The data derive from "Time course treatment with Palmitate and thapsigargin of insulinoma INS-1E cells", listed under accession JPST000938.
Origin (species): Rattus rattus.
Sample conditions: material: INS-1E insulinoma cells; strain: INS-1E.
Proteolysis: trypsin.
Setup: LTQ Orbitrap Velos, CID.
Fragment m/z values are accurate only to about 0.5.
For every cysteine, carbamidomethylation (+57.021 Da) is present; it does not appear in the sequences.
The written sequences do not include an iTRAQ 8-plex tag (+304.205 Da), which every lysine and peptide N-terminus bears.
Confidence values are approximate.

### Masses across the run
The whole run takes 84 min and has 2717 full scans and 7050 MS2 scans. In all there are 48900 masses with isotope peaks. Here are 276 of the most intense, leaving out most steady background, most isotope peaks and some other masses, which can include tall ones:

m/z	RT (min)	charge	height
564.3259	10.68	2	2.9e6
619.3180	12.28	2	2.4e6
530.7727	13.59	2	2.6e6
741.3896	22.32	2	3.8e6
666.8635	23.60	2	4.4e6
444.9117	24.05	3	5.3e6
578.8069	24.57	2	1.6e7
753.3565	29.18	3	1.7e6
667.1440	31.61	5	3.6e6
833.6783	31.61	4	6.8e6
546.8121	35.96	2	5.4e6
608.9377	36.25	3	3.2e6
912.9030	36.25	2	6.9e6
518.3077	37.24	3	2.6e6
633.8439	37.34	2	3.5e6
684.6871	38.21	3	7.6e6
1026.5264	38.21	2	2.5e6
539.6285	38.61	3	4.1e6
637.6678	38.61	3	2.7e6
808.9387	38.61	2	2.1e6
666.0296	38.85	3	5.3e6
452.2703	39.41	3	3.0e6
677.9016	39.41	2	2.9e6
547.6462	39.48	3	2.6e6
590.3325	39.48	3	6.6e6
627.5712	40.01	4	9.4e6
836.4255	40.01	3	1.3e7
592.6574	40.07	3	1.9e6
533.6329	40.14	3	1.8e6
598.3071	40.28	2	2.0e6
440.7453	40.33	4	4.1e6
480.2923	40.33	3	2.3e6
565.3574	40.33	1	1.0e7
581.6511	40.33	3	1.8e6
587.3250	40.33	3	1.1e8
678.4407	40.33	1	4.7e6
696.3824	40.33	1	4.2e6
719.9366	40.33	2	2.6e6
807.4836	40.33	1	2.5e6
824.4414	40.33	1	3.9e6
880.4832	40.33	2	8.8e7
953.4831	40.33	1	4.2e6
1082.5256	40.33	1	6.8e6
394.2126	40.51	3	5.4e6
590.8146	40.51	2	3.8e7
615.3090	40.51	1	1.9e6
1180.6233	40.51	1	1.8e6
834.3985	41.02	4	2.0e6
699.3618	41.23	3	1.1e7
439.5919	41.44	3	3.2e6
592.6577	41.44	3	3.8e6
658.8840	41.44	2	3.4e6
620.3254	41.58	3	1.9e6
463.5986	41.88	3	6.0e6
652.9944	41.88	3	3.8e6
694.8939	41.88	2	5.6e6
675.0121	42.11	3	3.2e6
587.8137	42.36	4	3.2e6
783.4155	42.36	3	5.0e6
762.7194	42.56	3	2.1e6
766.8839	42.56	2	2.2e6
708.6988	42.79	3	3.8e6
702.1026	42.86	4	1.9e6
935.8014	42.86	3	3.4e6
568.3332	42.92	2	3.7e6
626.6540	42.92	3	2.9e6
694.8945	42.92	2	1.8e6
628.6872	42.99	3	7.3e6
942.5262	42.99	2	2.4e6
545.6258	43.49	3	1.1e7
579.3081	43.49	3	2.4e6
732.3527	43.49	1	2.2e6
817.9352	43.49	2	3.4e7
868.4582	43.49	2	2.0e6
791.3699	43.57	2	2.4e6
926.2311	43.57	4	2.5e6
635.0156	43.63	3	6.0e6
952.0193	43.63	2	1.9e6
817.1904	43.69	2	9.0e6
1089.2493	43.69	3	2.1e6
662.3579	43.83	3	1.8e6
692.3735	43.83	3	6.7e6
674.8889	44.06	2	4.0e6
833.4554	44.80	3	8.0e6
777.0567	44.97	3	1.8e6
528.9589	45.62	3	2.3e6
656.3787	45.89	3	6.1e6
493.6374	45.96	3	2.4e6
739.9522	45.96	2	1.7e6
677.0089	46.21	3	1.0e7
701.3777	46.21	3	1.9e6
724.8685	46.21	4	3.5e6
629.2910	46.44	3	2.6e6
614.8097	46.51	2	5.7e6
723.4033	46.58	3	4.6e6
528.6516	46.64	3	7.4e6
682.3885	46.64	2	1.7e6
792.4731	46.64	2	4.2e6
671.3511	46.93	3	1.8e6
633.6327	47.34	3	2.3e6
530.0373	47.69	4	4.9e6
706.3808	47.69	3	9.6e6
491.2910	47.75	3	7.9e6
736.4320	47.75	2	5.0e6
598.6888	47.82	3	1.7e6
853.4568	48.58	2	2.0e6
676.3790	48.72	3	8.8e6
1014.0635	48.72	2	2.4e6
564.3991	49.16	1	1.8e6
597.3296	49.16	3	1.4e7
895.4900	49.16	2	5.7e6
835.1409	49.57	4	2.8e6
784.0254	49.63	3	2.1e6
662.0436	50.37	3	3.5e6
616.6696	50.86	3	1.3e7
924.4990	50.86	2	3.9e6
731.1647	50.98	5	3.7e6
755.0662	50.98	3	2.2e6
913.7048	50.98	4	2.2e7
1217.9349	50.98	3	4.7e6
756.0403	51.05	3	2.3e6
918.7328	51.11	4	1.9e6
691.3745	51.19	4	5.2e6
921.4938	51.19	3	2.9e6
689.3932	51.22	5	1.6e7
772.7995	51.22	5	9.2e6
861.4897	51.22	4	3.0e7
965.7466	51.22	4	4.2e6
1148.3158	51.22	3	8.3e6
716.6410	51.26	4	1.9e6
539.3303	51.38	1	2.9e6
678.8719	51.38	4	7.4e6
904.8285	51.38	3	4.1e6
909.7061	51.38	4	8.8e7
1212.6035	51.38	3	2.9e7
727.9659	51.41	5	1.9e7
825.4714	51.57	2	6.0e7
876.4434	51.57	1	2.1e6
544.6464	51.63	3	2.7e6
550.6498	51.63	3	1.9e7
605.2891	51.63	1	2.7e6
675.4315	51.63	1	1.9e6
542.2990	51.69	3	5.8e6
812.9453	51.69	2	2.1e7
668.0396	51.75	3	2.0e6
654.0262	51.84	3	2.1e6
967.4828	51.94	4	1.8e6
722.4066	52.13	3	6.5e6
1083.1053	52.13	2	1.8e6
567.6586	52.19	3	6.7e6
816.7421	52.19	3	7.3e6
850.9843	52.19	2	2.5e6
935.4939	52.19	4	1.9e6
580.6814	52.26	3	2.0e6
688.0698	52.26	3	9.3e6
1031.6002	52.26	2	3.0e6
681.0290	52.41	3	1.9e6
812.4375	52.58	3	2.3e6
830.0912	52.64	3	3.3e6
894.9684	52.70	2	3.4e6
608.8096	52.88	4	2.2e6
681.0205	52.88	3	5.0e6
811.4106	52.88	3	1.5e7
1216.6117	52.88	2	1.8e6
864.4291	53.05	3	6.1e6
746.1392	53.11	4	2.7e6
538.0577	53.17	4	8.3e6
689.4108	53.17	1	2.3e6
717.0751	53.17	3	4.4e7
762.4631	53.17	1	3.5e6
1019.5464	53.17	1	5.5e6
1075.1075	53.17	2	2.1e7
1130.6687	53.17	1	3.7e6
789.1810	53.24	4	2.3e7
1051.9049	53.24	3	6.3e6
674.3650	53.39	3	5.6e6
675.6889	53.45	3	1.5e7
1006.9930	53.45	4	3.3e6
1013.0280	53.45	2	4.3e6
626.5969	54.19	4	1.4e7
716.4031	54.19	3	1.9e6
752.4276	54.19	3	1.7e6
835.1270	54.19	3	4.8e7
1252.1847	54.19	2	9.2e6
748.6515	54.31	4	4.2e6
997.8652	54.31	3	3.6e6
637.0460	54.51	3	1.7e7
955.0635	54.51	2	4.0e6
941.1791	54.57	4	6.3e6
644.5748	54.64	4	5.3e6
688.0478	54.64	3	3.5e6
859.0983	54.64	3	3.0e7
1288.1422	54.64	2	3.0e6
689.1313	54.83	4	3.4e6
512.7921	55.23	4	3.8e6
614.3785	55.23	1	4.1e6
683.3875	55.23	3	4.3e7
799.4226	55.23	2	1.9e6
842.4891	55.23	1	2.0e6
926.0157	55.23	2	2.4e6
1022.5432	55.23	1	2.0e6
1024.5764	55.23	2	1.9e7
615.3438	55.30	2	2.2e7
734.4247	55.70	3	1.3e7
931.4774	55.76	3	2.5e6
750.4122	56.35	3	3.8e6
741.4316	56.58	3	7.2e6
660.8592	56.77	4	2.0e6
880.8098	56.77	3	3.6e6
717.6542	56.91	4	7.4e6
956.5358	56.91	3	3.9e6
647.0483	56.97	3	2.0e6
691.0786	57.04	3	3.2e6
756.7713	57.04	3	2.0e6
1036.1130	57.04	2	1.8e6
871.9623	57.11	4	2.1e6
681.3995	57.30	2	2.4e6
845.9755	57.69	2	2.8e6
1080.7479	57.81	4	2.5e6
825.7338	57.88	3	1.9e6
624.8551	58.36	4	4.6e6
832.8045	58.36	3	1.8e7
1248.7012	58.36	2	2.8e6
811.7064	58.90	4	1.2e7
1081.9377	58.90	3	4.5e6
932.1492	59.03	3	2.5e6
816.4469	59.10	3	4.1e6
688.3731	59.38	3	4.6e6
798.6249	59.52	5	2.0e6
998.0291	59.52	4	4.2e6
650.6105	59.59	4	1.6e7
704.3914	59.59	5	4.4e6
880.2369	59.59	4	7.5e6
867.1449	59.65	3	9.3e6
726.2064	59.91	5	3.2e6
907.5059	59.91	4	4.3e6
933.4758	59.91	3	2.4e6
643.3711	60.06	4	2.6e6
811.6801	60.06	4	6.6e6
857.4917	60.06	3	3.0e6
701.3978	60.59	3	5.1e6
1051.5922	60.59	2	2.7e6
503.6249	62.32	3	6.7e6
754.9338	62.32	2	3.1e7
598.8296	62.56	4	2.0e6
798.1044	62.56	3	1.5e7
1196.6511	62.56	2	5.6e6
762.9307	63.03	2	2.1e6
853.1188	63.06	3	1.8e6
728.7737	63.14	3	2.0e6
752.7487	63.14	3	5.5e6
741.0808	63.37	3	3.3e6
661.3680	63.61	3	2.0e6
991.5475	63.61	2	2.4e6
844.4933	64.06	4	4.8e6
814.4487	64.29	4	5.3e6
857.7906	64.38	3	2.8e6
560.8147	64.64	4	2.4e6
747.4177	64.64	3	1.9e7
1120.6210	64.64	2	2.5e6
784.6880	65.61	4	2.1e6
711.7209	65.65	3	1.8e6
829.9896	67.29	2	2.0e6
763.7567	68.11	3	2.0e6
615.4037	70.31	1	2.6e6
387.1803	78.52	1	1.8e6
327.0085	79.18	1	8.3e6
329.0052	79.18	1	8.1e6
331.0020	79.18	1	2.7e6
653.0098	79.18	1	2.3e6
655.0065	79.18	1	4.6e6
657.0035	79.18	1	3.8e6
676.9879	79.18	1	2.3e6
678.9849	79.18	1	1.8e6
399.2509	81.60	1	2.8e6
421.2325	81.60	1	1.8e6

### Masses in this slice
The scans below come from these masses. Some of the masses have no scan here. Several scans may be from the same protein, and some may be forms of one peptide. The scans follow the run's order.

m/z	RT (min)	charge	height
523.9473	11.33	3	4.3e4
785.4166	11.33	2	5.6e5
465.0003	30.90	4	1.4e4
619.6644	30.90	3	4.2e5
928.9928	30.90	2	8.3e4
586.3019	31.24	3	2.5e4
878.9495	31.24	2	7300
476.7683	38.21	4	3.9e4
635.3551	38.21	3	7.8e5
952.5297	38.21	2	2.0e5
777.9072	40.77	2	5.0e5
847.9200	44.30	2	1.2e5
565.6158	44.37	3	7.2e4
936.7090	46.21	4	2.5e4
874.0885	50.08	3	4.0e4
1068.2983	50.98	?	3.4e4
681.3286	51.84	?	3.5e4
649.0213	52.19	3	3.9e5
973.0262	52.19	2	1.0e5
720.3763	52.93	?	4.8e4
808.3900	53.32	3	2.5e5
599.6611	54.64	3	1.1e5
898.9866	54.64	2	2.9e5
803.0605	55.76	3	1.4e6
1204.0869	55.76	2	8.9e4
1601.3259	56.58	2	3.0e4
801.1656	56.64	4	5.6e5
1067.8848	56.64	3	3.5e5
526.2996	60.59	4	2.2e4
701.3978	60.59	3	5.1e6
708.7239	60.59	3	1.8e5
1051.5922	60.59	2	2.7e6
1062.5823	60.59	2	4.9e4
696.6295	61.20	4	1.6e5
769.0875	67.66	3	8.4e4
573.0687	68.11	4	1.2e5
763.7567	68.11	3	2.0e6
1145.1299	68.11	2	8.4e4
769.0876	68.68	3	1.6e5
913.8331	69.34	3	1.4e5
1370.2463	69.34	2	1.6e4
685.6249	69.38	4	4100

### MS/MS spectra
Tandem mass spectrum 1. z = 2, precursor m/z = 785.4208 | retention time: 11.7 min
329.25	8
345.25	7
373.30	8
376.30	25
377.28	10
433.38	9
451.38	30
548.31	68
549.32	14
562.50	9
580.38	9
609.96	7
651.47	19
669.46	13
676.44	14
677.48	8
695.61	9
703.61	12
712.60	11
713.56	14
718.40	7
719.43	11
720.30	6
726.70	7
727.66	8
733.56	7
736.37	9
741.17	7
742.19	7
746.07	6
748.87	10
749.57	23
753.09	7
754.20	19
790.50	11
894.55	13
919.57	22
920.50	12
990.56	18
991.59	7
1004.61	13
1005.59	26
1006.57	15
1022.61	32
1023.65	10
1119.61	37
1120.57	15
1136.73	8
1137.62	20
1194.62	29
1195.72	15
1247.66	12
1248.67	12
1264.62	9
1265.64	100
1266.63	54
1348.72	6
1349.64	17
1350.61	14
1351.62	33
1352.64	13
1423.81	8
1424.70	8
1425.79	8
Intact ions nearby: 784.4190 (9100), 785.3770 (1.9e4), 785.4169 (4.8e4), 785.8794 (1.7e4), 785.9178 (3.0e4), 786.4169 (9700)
Sequence: AGDQNEAEK - 99%
Fragment matches: b3 (548.31); b8 (1119.61); y6 (1022.61); y1 (451.38); y8 (1194.62); y6-NH3 (1005.59); b1 (376.30); b6 (919.57); y7 (1137.62); y3 (651.47); b7 (990.56); y6-NH3 iso1 (1006.57); y8 iso1 (1195.72); b4 (676.44); b3 iso1 (549.32); y5 (894.55); y6-H2O (1004.61); b6 iso1 (920.50); b5 (790.50); y6 iso1 (1023.65); y2 (580.38); b2 (433.38); y2-H2O (562.50); b7 iso1 (991.59)

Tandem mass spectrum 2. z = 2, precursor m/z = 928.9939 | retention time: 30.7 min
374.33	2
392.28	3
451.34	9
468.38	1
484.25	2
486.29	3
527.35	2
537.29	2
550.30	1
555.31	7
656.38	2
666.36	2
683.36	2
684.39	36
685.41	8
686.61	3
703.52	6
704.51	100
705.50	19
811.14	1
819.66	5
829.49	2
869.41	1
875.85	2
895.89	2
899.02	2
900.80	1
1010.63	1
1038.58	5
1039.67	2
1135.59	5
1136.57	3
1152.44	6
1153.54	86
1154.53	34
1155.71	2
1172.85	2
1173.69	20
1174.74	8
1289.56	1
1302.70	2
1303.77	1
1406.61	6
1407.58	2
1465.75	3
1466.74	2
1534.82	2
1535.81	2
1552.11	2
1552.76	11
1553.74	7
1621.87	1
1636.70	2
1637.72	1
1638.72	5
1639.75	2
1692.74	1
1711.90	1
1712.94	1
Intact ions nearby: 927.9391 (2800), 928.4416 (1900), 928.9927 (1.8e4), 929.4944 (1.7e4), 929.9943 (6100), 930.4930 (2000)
Sequence: SYEPQEDPGVK - 99%
Fragment matches: y4 (704.51); b7 (1153.54); b3 (684.39); b7 iso1 (1154.53); y8 (1173.69); y4 iso1 (705.50); y1 (451.34); b3 iso1 (685.41); y8 iso1 (1174.74); b2 (555.31); b10 (1406.61); y5 (819.66); b7-H2O (1135.59); b6 (1038.58); y10 (1465.75); b1 (392.28); a3 (656.38); b6 iso1 (1039.67); y9 (1302.70); a2 (527.35); b10 iso1 (1407.58); b3-H2O (666.36); b2-H2O (537.29); y10 iso1 (1466.74); y9 iso1 (1303.77)

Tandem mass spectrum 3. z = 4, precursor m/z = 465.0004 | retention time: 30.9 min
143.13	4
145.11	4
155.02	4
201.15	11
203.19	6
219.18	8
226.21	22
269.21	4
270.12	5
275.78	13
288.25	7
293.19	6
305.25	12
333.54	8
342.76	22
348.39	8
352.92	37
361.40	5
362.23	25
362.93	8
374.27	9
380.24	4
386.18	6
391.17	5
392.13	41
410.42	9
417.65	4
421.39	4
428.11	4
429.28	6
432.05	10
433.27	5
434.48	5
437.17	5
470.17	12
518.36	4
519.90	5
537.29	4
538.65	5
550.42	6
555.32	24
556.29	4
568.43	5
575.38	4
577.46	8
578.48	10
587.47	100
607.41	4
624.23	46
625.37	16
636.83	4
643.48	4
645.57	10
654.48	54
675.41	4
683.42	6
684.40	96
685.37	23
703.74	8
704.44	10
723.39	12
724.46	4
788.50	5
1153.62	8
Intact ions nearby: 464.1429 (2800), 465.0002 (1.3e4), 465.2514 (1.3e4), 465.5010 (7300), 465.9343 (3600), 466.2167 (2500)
The same neutral mass as scan 2, in a different charge state and at about the same time. Recurring here: that scan's b1, b2, b3, b7 and y4.
Sequence: SYEPQEDPGVK - 99%
Fragment matches: y8++ (587.47); b3 (684.40); b9++ (654.48); b1 (392.13); y4++ (352.92); b2 (555.32); b3 iso1 (685.37); y1++ (226.21); b3++ (342.76); y2++ (275.78); y8-H2O++ (578.48); y4 (704.44); b9-H2O++ (645.57); y5++ (410.42); b7 (1153.62); b7++ (577.46); y2 (550.42); b6++ (519.90); y3 (607.41); b2-H2O (537.29); b2 iso1 (556.29)

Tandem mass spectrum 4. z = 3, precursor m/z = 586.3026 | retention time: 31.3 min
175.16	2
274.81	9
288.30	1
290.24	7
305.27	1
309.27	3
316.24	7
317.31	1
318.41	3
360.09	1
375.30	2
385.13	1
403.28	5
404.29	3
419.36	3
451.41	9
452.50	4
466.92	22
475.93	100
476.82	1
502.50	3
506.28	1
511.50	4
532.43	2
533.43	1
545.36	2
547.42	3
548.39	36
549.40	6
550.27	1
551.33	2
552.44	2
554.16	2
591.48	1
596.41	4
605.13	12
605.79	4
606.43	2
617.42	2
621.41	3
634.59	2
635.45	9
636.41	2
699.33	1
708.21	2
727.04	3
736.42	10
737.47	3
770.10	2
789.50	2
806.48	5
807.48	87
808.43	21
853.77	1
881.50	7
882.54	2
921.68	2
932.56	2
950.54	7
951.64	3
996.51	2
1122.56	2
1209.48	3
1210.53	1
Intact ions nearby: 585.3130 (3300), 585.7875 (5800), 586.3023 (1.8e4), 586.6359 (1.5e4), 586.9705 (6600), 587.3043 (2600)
Sequence: NSDDAPW[Dioxidation]SPK - 90%
Fragment matches: y5++ (475.93); b5 (807.48); y2 (548.39); y5-H2O++ (466.92); b5 iso1 (808.43); b8++ (605.13); b4 (736.42); y1 (451.41); y2++ (274.81); y3 (635.45); y5 (950.54); y2 iso1 (549.40); b8-H2O++ (596.41); y6++ (511.50); y3++ (318.41); b1 (419.36); b8 (1209.48); y5 iso1 (951.64); b3 (621.41); y6-H2O++ (502.50); b4 iso1 (737.47); b5-H2O (789.50); b7 (1122.56); y3 iso1 (636.41); b8 iso1 (1210.53)

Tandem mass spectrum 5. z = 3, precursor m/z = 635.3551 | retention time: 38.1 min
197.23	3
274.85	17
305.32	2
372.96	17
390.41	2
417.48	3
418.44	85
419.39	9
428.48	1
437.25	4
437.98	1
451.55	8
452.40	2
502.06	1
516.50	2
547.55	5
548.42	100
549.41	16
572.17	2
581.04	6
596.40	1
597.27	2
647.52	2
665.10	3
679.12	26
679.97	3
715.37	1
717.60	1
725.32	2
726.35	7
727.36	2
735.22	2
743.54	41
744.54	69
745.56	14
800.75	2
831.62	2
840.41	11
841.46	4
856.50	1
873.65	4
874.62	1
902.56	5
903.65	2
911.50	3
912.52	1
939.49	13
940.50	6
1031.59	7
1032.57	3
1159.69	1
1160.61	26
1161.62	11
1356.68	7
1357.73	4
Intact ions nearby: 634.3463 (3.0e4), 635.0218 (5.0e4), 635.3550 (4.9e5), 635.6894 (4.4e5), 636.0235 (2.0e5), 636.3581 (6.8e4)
Sequence: IPSDNAEEPVPK - 99%
Fragment matches: y2 (548.42); b1 (418.44); y4 (744.54); y11++ (743.54); b8 (1160.61); b10++ (679.12); y4++ (372.96); y2++ (274.85); y2 iso1 (549.41); y4 iso1 (745.56); b8 iso1 (1161.62); b1 iso1 (419.39); y1 or b6++ (451.55); b10 (1356.68); b7 (1031.59); b8++ (581.04); b6 (902.56); b10 iso1 (1357.73); y5 (873.65); y5++ (437.25); b7 iso1 (1032.57); a1 (390.41); b6 iso1 (903.65); y3 (647.52); y5 iso1 (874.62)

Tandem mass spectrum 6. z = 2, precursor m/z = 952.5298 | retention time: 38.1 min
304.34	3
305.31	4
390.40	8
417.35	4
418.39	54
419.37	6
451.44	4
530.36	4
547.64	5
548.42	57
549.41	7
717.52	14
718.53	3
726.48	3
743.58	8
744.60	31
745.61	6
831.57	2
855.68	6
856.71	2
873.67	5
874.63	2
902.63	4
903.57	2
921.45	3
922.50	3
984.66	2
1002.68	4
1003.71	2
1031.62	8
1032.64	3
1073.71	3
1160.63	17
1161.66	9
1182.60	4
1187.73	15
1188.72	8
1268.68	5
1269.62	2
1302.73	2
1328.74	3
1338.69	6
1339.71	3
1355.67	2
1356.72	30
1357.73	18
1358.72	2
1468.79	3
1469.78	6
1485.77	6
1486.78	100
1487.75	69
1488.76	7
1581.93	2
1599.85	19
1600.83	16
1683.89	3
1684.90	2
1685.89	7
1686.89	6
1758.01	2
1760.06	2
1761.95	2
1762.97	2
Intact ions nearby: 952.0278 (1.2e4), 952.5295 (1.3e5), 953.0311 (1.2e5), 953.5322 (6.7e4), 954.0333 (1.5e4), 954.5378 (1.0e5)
The same neutral mass as scan 5, at another charge and at about the same time. Recurring here: that scan's b1, b6, b7, b8, b10, y2, y4 and y5.
Sequence: IPSDNAEEPVPK - 99%
Fragment matches: y11 (1486.78); y11 iso1 (1487.75); y2 (548.42); b1 (418.39); y4 (744.60); b10 (1356.72); b10 iso1 (1357.73); b8 (1160.63); y8 (1187.73); b4 (717.52); b8 iso1 (1161.66); b7 (1031.62); a1 (390.40); y8 iso1 (1188.72); y2 iso1 (549.41); y5-H2O (855.68); y4 iso1 (745.61); b1 iso1 (419.37); b10-H2O (1338.69); y11-NH3 (1469.78); y5 (873.67); y2-H2O (530.36); b6 (902.63); y6 (1002.68); y1 (451.44); b7 iso1 (1032.64); y4-H2O (726.48); y7 (1073.71); a10 (1328.74); b4 iso1 (718.53); y11-H2O (1468.79); y5-H2O iso1 (856.71); b5 (831.57); y9 (1302.73); b6 iso1 (903.57); y6 iso1 (1003.71); y6-H2O (984.66)

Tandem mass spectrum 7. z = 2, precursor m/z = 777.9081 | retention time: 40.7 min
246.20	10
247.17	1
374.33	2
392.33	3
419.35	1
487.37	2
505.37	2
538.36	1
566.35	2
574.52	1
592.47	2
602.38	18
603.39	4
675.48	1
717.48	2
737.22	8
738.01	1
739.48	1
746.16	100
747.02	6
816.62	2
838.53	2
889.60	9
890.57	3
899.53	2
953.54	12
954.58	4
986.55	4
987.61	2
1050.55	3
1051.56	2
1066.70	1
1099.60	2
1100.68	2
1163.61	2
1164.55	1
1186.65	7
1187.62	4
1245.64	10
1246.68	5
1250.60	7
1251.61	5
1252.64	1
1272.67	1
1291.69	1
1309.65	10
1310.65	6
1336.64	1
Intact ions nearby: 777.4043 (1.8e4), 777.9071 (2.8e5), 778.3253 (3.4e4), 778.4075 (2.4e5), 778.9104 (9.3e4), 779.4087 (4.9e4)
Sequence: SLSM[Oxidation]VDLQDAR - 99%
Fragment matches: y5 (602.38); b6 (953.54); b9 (1309.65); y2 (246.20); b9 iso1 (1310.65); y5 iso1 (603.39); b6 iso1 (954.58); b1 (392.33); y9 (1050.55); y10 (1163.61); y6 (717.48); b2 (505.37); b2-H2O (487.37); y9 iso1 (1051.56); b5 (838.53); y10 iso1 (1164.55); b4 (739.48); b9-H2O (1291.69)

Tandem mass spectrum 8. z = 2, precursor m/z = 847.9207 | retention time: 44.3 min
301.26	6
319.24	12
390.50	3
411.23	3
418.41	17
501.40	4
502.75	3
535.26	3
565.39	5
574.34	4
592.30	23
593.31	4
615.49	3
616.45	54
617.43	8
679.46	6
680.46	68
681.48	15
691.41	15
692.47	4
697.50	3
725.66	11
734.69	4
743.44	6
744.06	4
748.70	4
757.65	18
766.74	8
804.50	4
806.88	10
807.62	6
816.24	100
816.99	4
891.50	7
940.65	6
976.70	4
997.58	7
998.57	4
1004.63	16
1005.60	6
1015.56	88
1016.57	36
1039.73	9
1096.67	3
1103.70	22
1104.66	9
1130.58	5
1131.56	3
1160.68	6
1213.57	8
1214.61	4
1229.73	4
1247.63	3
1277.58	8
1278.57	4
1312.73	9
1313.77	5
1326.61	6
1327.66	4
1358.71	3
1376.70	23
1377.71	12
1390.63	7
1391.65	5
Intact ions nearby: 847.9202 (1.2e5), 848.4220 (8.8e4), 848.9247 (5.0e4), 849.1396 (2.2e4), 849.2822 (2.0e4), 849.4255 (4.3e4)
Sequence: IM[Oxidation]DPNIVGSEHY - 99%
Fragment matches: y9 (1015.56); b3 (680.46); y9 iso1 (1016.57); b10 (1376.70); y5 (592.30); b7 (1103.70); b11++ (757.65); b1 (418.41); b6 (1004.63); y6 (691.41); b3 iso1 (681.48); y2 (319.24); b10 iso1 (1377.71); b7 iso1 (1104.66); y11 (1277.58); b5 (891.50); y9-H2O (997.58); b8 (1160.68); y2-H2O (301.26); b6 iso1 (1005.60); y10 (1130.58); b2 (565.39); y7 (804.50); y5 iso1 (593.31); y11 iso1 (1278.57); b9-H2O (1229.73); y5-H2O (574.34); a6 (976.70); y6 iso1 (692.47); b9 (1247.63); a1 (390.50); y4 (535.26); y10 iso1 (1131.56); b10-H2O (1358.71)

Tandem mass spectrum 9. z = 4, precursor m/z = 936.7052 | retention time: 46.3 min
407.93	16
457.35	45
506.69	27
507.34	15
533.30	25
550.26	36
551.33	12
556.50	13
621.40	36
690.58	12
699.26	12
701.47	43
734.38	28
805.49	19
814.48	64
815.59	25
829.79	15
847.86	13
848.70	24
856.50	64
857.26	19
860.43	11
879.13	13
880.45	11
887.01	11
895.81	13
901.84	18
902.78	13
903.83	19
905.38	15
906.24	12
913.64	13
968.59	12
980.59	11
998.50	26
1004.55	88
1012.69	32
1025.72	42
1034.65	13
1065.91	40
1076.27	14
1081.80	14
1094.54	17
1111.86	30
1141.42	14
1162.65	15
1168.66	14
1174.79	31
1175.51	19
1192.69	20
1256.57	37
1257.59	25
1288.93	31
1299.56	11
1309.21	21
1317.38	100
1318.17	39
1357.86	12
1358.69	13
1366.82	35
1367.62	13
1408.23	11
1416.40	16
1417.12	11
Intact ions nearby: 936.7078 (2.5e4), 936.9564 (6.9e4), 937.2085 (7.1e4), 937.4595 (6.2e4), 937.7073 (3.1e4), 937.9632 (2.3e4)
Sequence: NNPAIVVVGNNGQINYDHQN[Deamidated]DGATQALASCQR - 60%; alternatively NNPAIVVVGNNGQINYDHQ[Deamidated]NDGATQALASCQR - 15%; alternatively NNPAIVVVGNNGQIN[Deamidated]YDHQNDGATQALASCQR - 10%; alternatively NNPAIVVVGNN[Deamidated]GQINYDHQNDGATQALASCQR - 10%
The fragments leave the site open.
Fragment matches (best match): y24++ (1317.38); b5 (814.48); b6++ (457.35); b4 (701.47); y18++ (1025.72); y4 (550.26); y5 (621.40); y25++ (1366.82); b7 (1012.69); y21++ (1174.79); y23++ (1288.93); b8 (1111.86); y6 (734.38); b2 (533.30); b5 iso1 (815.59); y7 (805.49); y26++ (1416.40); y11 (1162.65); b9 (1168.66); y9 (1034.65); b6 (913.64); y17++ (968.59); y4 iso1 (551.33); y16++ (887.01)

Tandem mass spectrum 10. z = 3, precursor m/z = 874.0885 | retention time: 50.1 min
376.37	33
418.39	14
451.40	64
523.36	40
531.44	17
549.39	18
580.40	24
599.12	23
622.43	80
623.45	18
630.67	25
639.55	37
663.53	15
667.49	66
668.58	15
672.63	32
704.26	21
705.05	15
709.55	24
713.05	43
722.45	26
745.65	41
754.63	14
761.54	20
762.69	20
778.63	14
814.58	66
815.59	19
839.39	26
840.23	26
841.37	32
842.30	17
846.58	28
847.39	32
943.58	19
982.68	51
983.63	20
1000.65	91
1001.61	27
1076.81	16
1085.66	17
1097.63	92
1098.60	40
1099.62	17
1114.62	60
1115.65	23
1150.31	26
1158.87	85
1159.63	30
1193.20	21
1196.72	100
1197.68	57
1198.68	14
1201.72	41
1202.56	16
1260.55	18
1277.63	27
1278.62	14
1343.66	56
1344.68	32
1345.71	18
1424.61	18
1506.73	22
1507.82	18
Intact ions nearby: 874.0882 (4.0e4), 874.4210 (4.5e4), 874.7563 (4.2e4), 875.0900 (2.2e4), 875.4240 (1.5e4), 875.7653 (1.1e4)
Sequence: AFVSCLDVM[Oxidation]YNGEM[Oxidation]SEK - 99%
Fragment matches: b8 (1196.72); b7 (1097.63); y6 (1000.65); b3 (622.43); y3 (667.49); y4 (814.58); y1 (451.40); y7 (1114.62); b8 iso1 (1197.68); b9 (1343.66); b6 (982.68); y9++ (713.05); b7 iso1 (1098.60); b2 (523.36); y8++ (639.55); b1 (376.37); b9 iso1 (1344.68); b9++ (672.63); y8 (1277.63); y6 iso1 (1001.61); b12++ (839.39); b4 (709.55); y2 (580.40); b8++ (599.12); y7 iso1 (1115.65); b10 or y10-NH3 (1506.73); y10++ (762.69); b6 iso1 (983.63); y5 (943.58); y4 iso1 (815.59); y9 (1424.61); b3 iso1 (623.45); b16++ (1085.66); b9-H2O++ (663.53); y3 iso1 (668.58); y8 iso1 (1278.62)

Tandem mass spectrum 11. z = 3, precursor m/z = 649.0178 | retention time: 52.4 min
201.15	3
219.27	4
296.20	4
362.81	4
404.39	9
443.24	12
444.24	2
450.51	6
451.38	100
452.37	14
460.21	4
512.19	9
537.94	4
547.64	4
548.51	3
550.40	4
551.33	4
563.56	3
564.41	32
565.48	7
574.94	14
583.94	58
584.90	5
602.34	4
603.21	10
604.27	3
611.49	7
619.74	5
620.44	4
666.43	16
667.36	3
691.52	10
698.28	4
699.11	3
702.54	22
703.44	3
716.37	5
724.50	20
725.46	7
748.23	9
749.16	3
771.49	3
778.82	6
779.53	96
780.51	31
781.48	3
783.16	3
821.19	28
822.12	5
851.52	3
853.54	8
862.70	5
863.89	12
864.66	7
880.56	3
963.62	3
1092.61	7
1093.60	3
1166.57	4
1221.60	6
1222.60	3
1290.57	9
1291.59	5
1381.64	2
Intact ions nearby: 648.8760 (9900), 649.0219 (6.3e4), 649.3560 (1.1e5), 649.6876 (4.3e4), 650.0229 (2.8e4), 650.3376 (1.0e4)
Sequence: VFDIPSEECIK - 90%
Fragment matches: y1 (451.38); b4 (779.53); y7++ (583.94); y2 (564.41); b4 iso1 (780.51); y3 (724.50); b3 (666.43); y7-H2O++ (574.94); y1 iso1 (452.37); b9++ (691.52); b10++ (748.23); b1 (404.39); y4 (853.54); y2 iso1 (565.48); b8++ (611.49); b7 (1092.61); y3 iso1 (725.46); b8 (1221.60); b7-H2O++ (537.94); b8-H2O++ (602.34); y7 (1166.57); y3++ (362.81); b7 iso1 (1093.60); b6 (963.62); b3 iso1 (667.36); y10++ (771.49); b8 iso1 (1222.60); b9 (1381.64)

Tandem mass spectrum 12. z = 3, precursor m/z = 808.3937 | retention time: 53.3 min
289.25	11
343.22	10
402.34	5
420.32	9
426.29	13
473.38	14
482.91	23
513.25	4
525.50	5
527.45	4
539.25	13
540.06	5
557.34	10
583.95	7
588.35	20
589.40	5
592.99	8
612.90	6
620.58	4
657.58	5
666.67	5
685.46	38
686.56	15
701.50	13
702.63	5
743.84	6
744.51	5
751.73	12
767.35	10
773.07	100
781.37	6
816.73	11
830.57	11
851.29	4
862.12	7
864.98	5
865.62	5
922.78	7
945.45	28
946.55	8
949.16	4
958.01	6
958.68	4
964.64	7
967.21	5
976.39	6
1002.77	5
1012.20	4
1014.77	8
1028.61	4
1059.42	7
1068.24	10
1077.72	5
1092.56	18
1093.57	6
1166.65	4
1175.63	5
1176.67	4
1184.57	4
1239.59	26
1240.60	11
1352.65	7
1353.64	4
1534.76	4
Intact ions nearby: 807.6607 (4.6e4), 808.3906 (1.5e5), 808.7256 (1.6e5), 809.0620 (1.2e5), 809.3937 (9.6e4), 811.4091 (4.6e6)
Sequence: DHQP[Oxidation]CIIFM[Oxidation]DEIDAIGGR - 90%
Fragment matches: b3 (685.46); y9 (945.45); y11 (1239.59); y6 (588.35); y10 (1092.56); b3 iso1 (686.56); y5 (473.38); y7 (701.50); y11 iso1 (1240.60); y3 (289.25); y8 (830.57); b2 (557.34); b3++ (343.22); b15++ (1068.24); b1 (420.32); y9 iso1 (946.55); b7++ (592.99); b11++ (862.12); y12 (1352.65); b4-NH3 (781.37); y10 iso1 (1093.57); y4 (402.34); y6 iso1 (589.40); y7 iso1 (702.63); b7-H2O (1166.65); y11++ (620.58); y12 iso1 (1353.64); b7 (1184.57)

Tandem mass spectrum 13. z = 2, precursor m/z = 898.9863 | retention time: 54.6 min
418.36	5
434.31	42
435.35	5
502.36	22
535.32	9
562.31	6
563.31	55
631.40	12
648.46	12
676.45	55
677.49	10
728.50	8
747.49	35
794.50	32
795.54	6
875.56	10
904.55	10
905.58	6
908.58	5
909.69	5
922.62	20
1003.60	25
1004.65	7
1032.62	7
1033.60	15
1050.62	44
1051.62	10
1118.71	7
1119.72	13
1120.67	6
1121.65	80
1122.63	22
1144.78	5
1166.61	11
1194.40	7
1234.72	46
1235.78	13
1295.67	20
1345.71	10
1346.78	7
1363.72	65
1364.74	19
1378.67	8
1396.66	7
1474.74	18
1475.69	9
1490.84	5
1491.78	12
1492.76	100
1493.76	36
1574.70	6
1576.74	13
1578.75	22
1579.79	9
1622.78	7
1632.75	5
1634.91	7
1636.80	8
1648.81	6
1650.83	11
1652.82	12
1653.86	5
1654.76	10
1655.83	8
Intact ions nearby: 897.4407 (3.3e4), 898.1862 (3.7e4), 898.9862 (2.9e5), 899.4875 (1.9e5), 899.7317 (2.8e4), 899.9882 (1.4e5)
Sequence: EELAQQYETILR - 99%
Fragment matches: b10-NH3 (1492.76); y9 (1121.65); y11 (1363.72); b2 (563.31); b3 (676.45); y10 (1234.72); y8 (1050.62); b1 (434.31); b10-NH3 iso1 (1493.76); b4 (747.49); y6 (794.50); b6 (1003.60); y4 (502.36); y9 iso1 (1122.63); b8 (1295.67); y7 (922.62); y11 iso1 (1364.74); y8-NH3 (1033.60); y10 iso1 (1235.78); b10-H2O (1491.78); y5 (631.40); a3 (648.46); b7 (1166.61); y11-H2O (1345.71); y7-H2O (904.55); b3 iso1 (677.49); y8 iso1 (1051.62); b5 (875.56); a2 (535.32); b9-H2O (1378.67); y8-H2O (1032.62); b6 iso1 (1004.65); b11 (1622.78); b9 (1396.66); y6 iso1 (795.54); b1 iso1 (435.35)

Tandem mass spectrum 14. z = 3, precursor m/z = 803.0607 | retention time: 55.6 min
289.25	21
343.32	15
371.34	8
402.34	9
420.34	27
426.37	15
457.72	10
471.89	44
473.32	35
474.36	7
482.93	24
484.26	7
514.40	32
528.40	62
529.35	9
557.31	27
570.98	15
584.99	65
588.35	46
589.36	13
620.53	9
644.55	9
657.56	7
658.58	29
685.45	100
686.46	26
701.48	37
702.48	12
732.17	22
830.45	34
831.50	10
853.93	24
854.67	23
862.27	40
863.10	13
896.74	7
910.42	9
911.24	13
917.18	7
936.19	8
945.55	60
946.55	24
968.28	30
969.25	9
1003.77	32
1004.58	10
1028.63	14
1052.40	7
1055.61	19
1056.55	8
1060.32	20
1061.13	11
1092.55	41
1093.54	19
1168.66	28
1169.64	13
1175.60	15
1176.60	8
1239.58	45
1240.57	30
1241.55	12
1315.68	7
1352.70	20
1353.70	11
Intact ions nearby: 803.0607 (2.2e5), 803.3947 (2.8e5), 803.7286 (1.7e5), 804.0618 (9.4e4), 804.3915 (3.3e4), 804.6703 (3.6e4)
Compared with scan 12, the neutral mass is about 16.00 Da lighter. Recurring here: that scan's y6, y7, y8, y9, y10, y11, y11++ and y12. Moved by the same mass, divided by the ion's charge: scan 12's b7 to 1168.66, b7++ to 584.99, b11++ to 853.93, b15++ to 1060.32.
Sequence: DHQPCIIFM[Oxidation]DEIDAIGGR - 99%
Fragment matches: b3 (685.45); b7++ (584.99); b6++ (528.40); y9 (945.55); y6 (588.35); y11 (1239.58); b5++ (471.89); y10 (1092.55); y15++ (862.27); y7 (701.48); y5 (473.32); y8 (830.45); b14++ (1003.77); y11 iso1 (1240.57); b13++ (968.28); b8++ (658.58); b7 (1168.66); b2 (557.31); b1 (420.34); b3 iso1 (686.46); b11++ (853.93); y9 iso1 (946.55); b9++ (732.17); y3 (289.25); b15++ (1060.32); y12 (1352.70); b6 (1055.61); y10 iso1 (1093.54); b3++ (343.32); b7 iso1 (1169.64); y6 iso1 (589.36); y7 iso1 (702.48); y12 iso1 (1353.70); y8 iso1 (831.50); y4 (402.34); y11++ (620.53); b12++ (910.42); b6 iso1 (1056.55); y16-H2O++ (917.18); y5 iso1 (474.36); b8 (1315.68)

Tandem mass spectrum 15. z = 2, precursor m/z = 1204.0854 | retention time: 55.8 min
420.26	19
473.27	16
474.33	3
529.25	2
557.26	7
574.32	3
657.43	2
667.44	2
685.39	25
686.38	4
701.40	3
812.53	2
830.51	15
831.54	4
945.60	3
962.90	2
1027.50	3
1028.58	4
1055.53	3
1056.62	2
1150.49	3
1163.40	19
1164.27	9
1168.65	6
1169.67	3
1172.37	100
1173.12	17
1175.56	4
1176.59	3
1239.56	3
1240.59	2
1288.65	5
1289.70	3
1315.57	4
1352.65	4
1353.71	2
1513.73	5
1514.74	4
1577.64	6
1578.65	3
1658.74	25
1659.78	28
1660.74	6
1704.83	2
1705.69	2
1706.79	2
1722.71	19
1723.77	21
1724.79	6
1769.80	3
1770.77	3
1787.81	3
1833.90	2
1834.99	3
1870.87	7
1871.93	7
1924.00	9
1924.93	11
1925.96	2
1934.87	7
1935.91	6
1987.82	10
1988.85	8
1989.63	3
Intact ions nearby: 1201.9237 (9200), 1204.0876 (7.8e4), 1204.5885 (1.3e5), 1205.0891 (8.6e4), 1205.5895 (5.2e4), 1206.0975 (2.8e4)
The same neutral mass as scan 14, at another charge and at about the same time. Shared peaks include scan 14's b7, b8, y5, y7, y8, y9, y11 and y12.
Sequence: DHQPCIIFM[Oxidation]DEIDAIGGR - 99%
Fragment matches: b3 (685.39); y15 iso1 (1723.77); y15 (1722.71); b1 (420.26); y5 (473.27); y8 (830.51); y17 or b14-H2O (1987.82); b2 (557.26); b13 (1934.87); b13 iso1 (1935.91); b7 (1168.65); b10 (1577.64); y8 iso1 (831.54); b3 iso1 (686.38); y12 (1352.65); b8 (1315.57); y11 (1239.56); b6 (1055.53); a6 (1027.50); b7 iso1 (1169.67); y7 (701.40); y5 iso1 (474.33); b10 iso1 (1578.65); y16-NH3 iso1 (1834.99); y9 (945.60); b7-H2O (1150.49); b6 iso1 (1056.62); b3-H2O (667.44); y16-NH3 (1833.90); y11 iso1 (1240.59); y12 iso1 (1353.71); y8-H2O (812.53); y15-H2O (1704.83); a2 (529.25); a3 (657.43); b11 (1706.79)

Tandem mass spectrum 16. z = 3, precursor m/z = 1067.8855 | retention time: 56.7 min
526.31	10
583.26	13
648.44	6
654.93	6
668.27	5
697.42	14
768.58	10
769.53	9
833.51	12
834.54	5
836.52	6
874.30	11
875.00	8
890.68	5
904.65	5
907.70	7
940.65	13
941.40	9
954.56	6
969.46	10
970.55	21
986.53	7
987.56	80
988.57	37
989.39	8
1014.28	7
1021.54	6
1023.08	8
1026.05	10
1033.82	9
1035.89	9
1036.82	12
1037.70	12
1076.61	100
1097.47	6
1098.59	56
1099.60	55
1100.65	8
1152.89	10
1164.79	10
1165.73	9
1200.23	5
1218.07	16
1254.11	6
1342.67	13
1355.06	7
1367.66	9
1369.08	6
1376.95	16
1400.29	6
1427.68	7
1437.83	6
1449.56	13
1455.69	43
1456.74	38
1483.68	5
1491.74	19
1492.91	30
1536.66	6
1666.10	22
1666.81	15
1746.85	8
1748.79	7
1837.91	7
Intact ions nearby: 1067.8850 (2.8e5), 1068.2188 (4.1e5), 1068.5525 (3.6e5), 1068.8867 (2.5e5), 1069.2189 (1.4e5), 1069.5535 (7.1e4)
Sequence: VYCENQPM[Oxidation]LPIGLSDIPGEAM[Oxidation]VK - 90%
Fragment matches: b6 (1098.59); b9 (1455.69); b9 iso1 (1456.74); b11 (1666.10); b5 (970.55); b19++ (1218.07); y3 (697.42); b8 (1342.67); b11++ (833.51); y14++ (874.30); y4 (768.58); b18++ (1152.89); y7++ (526.31); y8 (1164.79); y8 iso1 (1165.73); y14 (1746.85); a9 (1427.68); b9-H2O (1437.83); y6 (954.56)

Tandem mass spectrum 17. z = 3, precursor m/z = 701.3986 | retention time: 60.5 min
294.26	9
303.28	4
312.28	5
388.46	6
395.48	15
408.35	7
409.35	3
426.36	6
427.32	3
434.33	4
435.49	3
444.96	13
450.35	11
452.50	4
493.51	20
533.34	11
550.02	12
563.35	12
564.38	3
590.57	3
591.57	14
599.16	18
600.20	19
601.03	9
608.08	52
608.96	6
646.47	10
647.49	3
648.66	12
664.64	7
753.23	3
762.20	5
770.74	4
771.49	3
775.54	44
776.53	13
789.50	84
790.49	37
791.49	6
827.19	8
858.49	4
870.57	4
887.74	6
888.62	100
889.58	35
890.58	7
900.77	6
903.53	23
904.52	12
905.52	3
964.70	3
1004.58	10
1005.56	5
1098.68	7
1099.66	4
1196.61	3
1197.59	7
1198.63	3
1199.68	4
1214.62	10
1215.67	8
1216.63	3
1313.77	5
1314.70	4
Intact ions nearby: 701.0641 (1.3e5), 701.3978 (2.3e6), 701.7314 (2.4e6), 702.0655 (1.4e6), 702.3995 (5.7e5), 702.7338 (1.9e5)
Sequence: EVIELPLTNPELFQR - 99%
Fragment matches: b5 (888.62); y6 (789.50); y10++ (608.08); b4 (775.54); y6 iso1 (790.49); b5 iso1 (889.58); y7 (903.53); b6++ (493.51); y6++ (395.48); b8-H2O++ (591.57); b5++ (444.96); b4 iso1 (776.53); y7 iso1 (904.52); b7++ (550.02); b9-H2O++ (648.66); y4 (563.35); y3 (450.35); b2 (533.34); y10 (1214.62); y8 (1004.58); b3 (646.47); y10 iso1 (1215.67); b12++ (827.19); y11++ (664.64); b7 (1098.68); b13++ (900.77); b9 (1313.77); y8 iso1 (1005.56); b11++ (770.74); b9 iso1 (1314.70); b5-H2O (870.57); b1 (434.33); y7++ (452.50); y2 (303.28); b8 (1199.68); b3 iso1 (647.49); y4 iso1 (564.38); b14++ (964.70)

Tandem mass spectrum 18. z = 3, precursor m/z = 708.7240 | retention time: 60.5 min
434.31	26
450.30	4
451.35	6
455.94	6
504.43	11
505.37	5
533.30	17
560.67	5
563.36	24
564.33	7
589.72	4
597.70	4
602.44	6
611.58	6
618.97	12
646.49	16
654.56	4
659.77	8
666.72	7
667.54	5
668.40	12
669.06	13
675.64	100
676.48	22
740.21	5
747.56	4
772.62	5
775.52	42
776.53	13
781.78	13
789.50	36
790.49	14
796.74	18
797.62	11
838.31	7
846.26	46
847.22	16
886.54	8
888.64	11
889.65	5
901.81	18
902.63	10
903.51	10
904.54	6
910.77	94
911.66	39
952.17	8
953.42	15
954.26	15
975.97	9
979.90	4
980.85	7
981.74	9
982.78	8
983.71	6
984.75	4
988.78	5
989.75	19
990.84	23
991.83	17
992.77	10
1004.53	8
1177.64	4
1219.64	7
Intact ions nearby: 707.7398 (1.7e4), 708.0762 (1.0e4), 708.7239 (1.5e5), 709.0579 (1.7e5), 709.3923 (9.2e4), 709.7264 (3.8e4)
Against scan 17, this peptide measures about 21.98 Da heavier. The peaks in common include scan 17's b1, b2, b3, y3, y4, y6, y7 and y8. Shifted by that mass, divided by the ion's charge: scan 17's b11++ to 781.78, b14++ to 975.97.
Sequence: EVIELPLTNPELFQR and a sodium ion in place of a proton (+21.982 Da), position not fixed by the fragments - 90%
Fragment matches: y14++ (846.26); y6 (789.50); b1 (434.31); y4 (563.36); y13++ (796.74); b2 (533.30); b3 (646.49); y6 iso1 (790.49); b11++ (781.78); b9++ (668.40); y7 (903.51); b14++ (975.97); y7-NH3 (886.54); y8 (1004.53); y4 iso1 (564.33); b8-H2O++ (602.44); y7 iso1 (904.54); b8++ (611.58); y3 (450.30)

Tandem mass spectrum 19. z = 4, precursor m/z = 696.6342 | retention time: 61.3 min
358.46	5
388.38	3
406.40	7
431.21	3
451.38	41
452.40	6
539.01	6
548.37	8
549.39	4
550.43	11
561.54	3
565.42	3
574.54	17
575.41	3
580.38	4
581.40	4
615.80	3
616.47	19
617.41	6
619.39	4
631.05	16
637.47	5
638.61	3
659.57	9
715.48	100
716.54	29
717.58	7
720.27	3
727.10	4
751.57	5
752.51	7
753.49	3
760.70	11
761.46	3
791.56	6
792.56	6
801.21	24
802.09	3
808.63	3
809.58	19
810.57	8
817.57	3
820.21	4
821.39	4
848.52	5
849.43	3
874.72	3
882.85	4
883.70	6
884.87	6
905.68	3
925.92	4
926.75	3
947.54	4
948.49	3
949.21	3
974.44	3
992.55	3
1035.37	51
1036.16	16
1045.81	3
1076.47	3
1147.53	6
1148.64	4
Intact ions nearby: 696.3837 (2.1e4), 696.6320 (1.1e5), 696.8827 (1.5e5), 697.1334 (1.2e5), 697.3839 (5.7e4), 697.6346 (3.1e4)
Sequence: TPLVPGFECSGIVEALGDSVK - 99%
Fragment matches: b4 (715.48); y17++ (1035.37); y1 (451.38); b4 iso1 (716.54); y5 (809.58); b3 (616.47); y2 (550.43); y5 iso1 (810.57); y4 (752.51); b1 (406.40); y1 iso1 (452.40); y5-H2O (791.56); b3 iso1 (617.41); y3 (637.47); y4 iso1 (753.49)

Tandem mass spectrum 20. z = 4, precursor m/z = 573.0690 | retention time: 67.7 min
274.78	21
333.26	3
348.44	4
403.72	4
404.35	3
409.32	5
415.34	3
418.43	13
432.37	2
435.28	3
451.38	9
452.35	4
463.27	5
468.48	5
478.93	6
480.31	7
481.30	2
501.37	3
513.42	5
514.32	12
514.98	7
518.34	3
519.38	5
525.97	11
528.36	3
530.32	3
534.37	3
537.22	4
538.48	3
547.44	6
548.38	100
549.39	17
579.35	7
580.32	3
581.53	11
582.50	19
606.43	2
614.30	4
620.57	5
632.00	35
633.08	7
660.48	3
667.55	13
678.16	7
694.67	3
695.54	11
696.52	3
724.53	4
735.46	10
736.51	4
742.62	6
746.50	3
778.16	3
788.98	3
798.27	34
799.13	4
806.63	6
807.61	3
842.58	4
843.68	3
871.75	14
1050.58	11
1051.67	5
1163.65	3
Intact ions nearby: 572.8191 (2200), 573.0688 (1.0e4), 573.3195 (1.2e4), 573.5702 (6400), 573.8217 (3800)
Sequence: ITSEAEDLVANFFPK - 99%
Fragment matches: y2 (548.38); b9++ (632.00); b12++ (798.27); y2++ (274.78); b8++ (582.50); y2 iso1 (549.39); b13++ (871.75); b1 (418.43); b10++ (667.55); y6++ (514.32); y3 (695.54); b7++ (525.97); b7 (1050.58); b4 (735.46); y1 (451.38); y10++ (742.62); b5 (806.63); b2 (519.38); b7 iso1 (1051.67); y8++ (620.57); b4 iso1 (736.51); y1 iso1 (452.35); b11++ (724.53); y11++ (778.16); y3 iso1 (696.52); b5 iso1 (807.61); b8 (1163.65); b2-H2O (501.37); b3 (606.43)

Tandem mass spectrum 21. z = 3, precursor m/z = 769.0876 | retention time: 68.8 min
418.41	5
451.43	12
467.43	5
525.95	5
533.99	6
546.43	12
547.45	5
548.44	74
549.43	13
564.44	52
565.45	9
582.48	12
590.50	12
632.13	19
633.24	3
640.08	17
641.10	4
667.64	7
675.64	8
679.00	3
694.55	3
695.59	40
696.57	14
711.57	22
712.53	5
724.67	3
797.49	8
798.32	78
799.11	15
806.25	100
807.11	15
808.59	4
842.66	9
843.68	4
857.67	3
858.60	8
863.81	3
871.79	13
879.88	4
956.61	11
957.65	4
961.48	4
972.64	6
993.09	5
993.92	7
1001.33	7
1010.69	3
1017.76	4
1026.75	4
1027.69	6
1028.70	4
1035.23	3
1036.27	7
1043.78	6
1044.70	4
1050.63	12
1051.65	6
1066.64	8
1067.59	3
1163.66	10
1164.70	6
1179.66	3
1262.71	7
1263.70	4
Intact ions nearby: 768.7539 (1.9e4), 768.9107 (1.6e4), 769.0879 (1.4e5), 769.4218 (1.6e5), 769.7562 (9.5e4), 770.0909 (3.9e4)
Relative to scan 20, this peptide measures about 15.99 Da heavier. Shared peaks include scan 20's b7++, b8, b8++, b9++, b10++, b12++, b13++ and y1. Shifted by that mass: scan 20's y2 to 564.44, y3 to 711.57.
Sequence: ITSEAEDLVANFFP[Oxidation]K - 75%; alternatively something unlisted - 25%
Fragment matches: b12++ (798.32); y2 (564.44); y3 (711.57); b9++ (632.13); b13++ (871.79); b7 (1050.63); y2-H2O (546.43); b8++ (582.48); y1 (451.43); b8 (1163.66); y2 iso1 (565.45); y4 (858.60); b9 (1262.71); b10++ (667.64); y6 (1043.78); b8 iso1 (1164.70); b7 iso1 (1051.65); y5 (972.64); y3 iso1 (712.53); b1 (418.41); b7++ (525.95); b9 iso1 (1263.70); y6 iso1 (1044.70)

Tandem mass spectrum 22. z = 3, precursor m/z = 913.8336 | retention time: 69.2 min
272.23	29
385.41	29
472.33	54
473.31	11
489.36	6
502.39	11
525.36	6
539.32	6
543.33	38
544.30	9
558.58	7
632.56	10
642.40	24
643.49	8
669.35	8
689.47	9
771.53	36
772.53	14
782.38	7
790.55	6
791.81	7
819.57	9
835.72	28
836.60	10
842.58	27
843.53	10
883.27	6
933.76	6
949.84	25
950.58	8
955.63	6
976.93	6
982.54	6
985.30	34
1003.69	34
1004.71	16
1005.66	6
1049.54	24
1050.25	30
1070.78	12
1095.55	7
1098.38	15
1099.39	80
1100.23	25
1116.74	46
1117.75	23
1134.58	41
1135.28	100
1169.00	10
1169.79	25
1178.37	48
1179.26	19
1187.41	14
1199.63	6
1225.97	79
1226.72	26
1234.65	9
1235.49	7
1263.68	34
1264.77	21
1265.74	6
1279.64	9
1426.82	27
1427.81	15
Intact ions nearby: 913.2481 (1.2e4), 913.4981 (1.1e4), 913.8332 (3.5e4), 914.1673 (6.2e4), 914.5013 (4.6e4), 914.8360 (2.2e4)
Sequence: ALSITNVLFYNEDLAEVASLPR - 99%
Fragment matches: b17++ (1099.39); b20-H2O++ (1225.97); y4 (472.33); b19++ (1178.37); b8 (1116.74); b18++ (1134.58); y5 (543.33); y7 (771.53); b7 (1003.69); b9 (1263.68); b15++ (985.30); y2 (272.23); y3 (385.41); b12++ (835.72); b10 (1426.82); y8 (842.58); b14++ (949.84); y6 (642.40); b16++ (1049.54); b8 iso1 (1117.75); b9 iso1 (1264.77); b7 iso1 (1004.71); b10 iso1 (1427.81); y4 iso1 (473.31); b7++ (502.39); b9++ (632.56); y8 iso1 (843.53); b20++ (1234.65); b4 (689.47); y5 iso1 (544.30); y6 iso1 (643.49); b5 (790.55); y11 (1199.63); y5-H2O (525.36); b2 (489.36); y9 (955.63)

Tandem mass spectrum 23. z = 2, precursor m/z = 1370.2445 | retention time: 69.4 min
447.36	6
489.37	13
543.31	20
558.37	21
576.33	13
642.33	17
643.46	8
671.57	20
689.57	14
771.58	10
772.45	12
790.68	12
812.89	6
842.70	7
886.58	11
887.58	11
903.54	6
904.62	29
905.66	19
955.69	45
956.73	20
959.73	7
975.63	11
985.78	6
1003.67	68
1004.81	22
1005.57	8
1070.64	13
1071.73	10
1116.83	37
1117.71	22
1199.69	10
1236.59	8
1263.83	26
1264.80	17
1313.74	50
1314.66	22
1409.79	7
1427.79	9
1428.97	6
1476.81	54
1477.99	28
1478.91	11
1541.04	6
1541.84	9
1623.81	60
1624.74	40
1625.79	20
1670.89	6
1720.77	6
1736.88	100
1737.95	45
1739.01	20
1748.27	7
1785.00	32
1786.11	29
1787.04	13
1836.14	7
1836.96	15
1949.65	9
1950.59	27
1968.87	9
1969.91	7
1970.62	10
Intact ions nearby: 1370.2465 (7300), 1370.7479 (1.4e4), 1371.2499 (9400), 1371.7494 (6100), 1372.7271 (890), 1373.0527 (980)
Same neutral mass as scan 22, in a different charge state and at about the same time. Shared peaks include that scan's b8, b9, y5, y6, y7, y8, y9 and y11.
Sequence: ALSITNVLFYNEDLAEVASLPR - 99%
Fragment matches: y15 (1736.88); b7 (1003.67); y14 (1623.81); y13 (1476.81); y12 (1313.74); y15 iso1 (1737.95); y9 (955.69); y14 iso1 (1624.74); b8 (1116.83); b13 (1785.00); b13 iso1 (1786.11); b6 (904.62); y13 iso1 (1477.99); b9 (1263.83); b8 iso1 (1117.71); b7 iso1 (1004.81); y12 iso1 (1314.66); b3-H2O (558.37); b4-H2O (671.57); y5 (543.31); y9 iso1 (956.73); b6 iso1 (905.66); y6 (642.33); b9 iso1 (1264.80); b4 (689.57); b2 (489.37); b3 (576.33); y10 (1070.64); b5 (790.68); b5-H2O (772.45); b6-NH3 (887.58); b6-H2O (886.58); a7 or y17++ (975.63); y7 (771.58); y11 (1199.69); y10 iso1 (1071.73); y6 iso1 (643.46); y8 (842.70); b10-NH3 (1409.79); y16 (1836.14); b7-H2O (985.78); b11 (1541.04)

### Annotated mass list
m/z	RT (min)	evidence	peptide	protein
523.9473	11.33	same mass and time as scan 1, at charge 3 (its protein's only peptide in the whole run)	AGDQNEAEK	Nherf1 (rests on one peptide)
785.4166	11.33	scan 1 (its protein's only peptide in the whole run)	AGDQNEAEK	Nherf1 (rests on one peptide)
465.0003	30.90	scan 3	SYEPQEDPGVK	Taldo1
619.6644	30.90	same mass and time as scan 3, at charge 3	SYEPQEDPGVK	Taldo1
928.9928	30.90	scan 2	SYEPQEDPGVK	Taldo1
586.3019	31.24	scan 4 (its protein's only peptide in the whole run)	NSDDAPW[Dioxidation]SPK	Phf8 (rests on one peptide)
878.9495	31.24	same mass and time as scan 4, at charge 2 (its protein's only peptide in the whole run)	NSDDAPW[Dioxidation]SPK	Phf8 (rests on one peptide)
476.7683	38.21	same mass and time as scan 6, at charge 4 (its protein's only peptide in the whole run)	IPSDNAEEPVPK	Adnp (rests on one peptide)
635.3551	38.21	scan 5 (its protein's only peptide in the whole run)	IPSDNAEEPVPK	Adnp (rests on one peptide)
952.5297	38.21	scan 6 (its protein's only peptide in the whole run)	IPSDNAEEPVPK	Adnp (rests on one peptide)
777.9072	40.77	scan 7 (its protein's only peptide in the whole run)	SLSM[Oxidation]VDLQDAR	Dab2ip (rests on one peptide)
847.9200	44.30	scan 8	IM[Oxidation]DPNIVGSEHY	Atp5f1b
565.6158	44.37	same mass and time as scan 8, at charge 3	IM[Oxidation]DPNIVGSEHY	Atp5f1b
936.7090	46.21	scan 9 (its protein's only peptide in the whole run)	NNPAIVVVGNNGQINYDHQN[Deamidated]DGATQALASCQR (site uncertain)	Lman1 (rests on one peptide)
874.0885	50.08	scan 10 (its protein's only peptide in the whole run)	AFVSCLDVM[Oxidation]YNGEM[Oxidation]SEK	Tbc1d8 (rests on one peptide)
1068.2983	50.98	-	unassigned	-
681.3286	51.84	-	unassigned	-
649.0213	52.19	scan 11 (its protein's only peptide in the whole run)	VFDIPSEECIK	Guf1 (rests on one peptide)
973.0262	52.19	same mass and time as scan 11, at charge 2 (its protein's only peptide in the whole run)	VFDIPSEECIK	Guf1 (rests on one peptide)
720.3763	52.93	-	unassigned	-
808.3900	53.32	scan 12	DHQP[Oxidation]CIIFM[Oxidation]DEIDAIGGR	Psmc6
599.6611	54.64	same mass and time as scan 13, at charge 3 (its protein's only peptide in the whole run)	EELAQQYETILR	Sv2a (rests on one peptide)
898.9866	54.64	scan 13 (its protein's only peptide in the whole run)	EELAQQYETILR	Sv2a (rests on one peptide)
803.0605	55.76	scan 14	DHQPCIIFM[Oxidation]DEIDAIGGR	Psmc6
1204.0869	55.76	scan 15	DHQPCIIFM[Oxidation]DEIDAIGGR	Psmc6
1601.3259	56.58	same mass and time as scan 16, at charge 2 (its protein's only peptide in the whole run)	VYCENQPM[Oxidation]LPIGLSDIPGEAM[Oxidation]VK	Csnk2b (rests on one peptide)
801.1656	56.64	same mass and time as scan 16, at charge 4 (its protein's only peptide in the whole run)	VYCENQPM[Oxidation]LPIGLSDIPGEAM[Oxidation]VK	Csnk2b (rests on one peptide)
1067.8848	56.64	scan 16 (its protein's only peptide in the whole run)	VYCENQPM[Oxidation]LPIGLSDIPGEAM[Oxidation]VK	Csnk2b (rests on one peptide)
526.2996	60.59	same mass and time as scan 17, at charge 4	EVIELPLTNPELFQR	Psmc6
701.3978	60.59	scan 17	EVIELPLTNPELFQR	Psmc6
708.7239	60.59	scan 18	EVIELPLTNPELFQR + a sodium ion in place of a proton (+21.982 Da) (site open)	Psmc6
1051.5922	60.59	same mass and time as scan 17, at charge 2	EVIELPLTNPELFQR	Psmc6
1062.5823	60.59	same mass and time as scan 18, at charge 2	EVIELPLTNPELFQR with a sodium ion in place of a proton (+21.982 Da); the site is not settled	Psmc6
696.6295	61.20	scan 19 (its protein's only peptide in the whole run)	TPLVPGFECSGIVEALGDSVK	Vat1l (rests on one peptide)
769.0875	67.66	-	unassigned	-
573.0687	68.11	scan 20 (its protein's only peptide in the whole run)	ITSEAEDLVANFFPK	Psme3 (rests on one peptide)
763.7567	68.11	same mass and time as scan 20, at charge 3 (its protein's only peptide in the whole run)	ITSEAEDLVANFFPK	Psme3 (rests on one peptide)
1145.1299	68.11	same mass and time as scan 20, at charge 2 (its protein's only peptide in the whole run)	ITSEAEDLVANFFPK	Psme3 (rests on one peptide)
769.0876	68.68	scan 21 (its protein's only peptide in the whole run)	ITSEAEDLVANFFP[Oxidation]K (uncertain)	Psme3, if the peptide is right (rests on one peptide)
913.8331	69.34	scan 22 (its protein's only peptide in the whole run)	ALSITNVLFYNEDLAEVASLPR	Zyg11b (rests on one peptide)
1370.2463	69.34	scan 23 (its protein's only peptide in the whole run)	ALSITNVLFYNEDLAEVASLPR	Zyg11b (rests on one peptide)
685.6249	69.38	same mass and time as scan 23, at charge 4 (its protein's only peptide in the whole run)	ALSITNVLFYNEDLAEVASLPR	Zyg11b (rests on one peptide)

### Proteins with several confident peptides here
- Scans 12, 14, 15, 17 and 18: 2 peptides of 26S proteasome regulatory subunit 10B (Psmc6, A6KDZ6, Rattus norvegicus). These scans cover residues 161-175 and 238-255 of its 403 residues.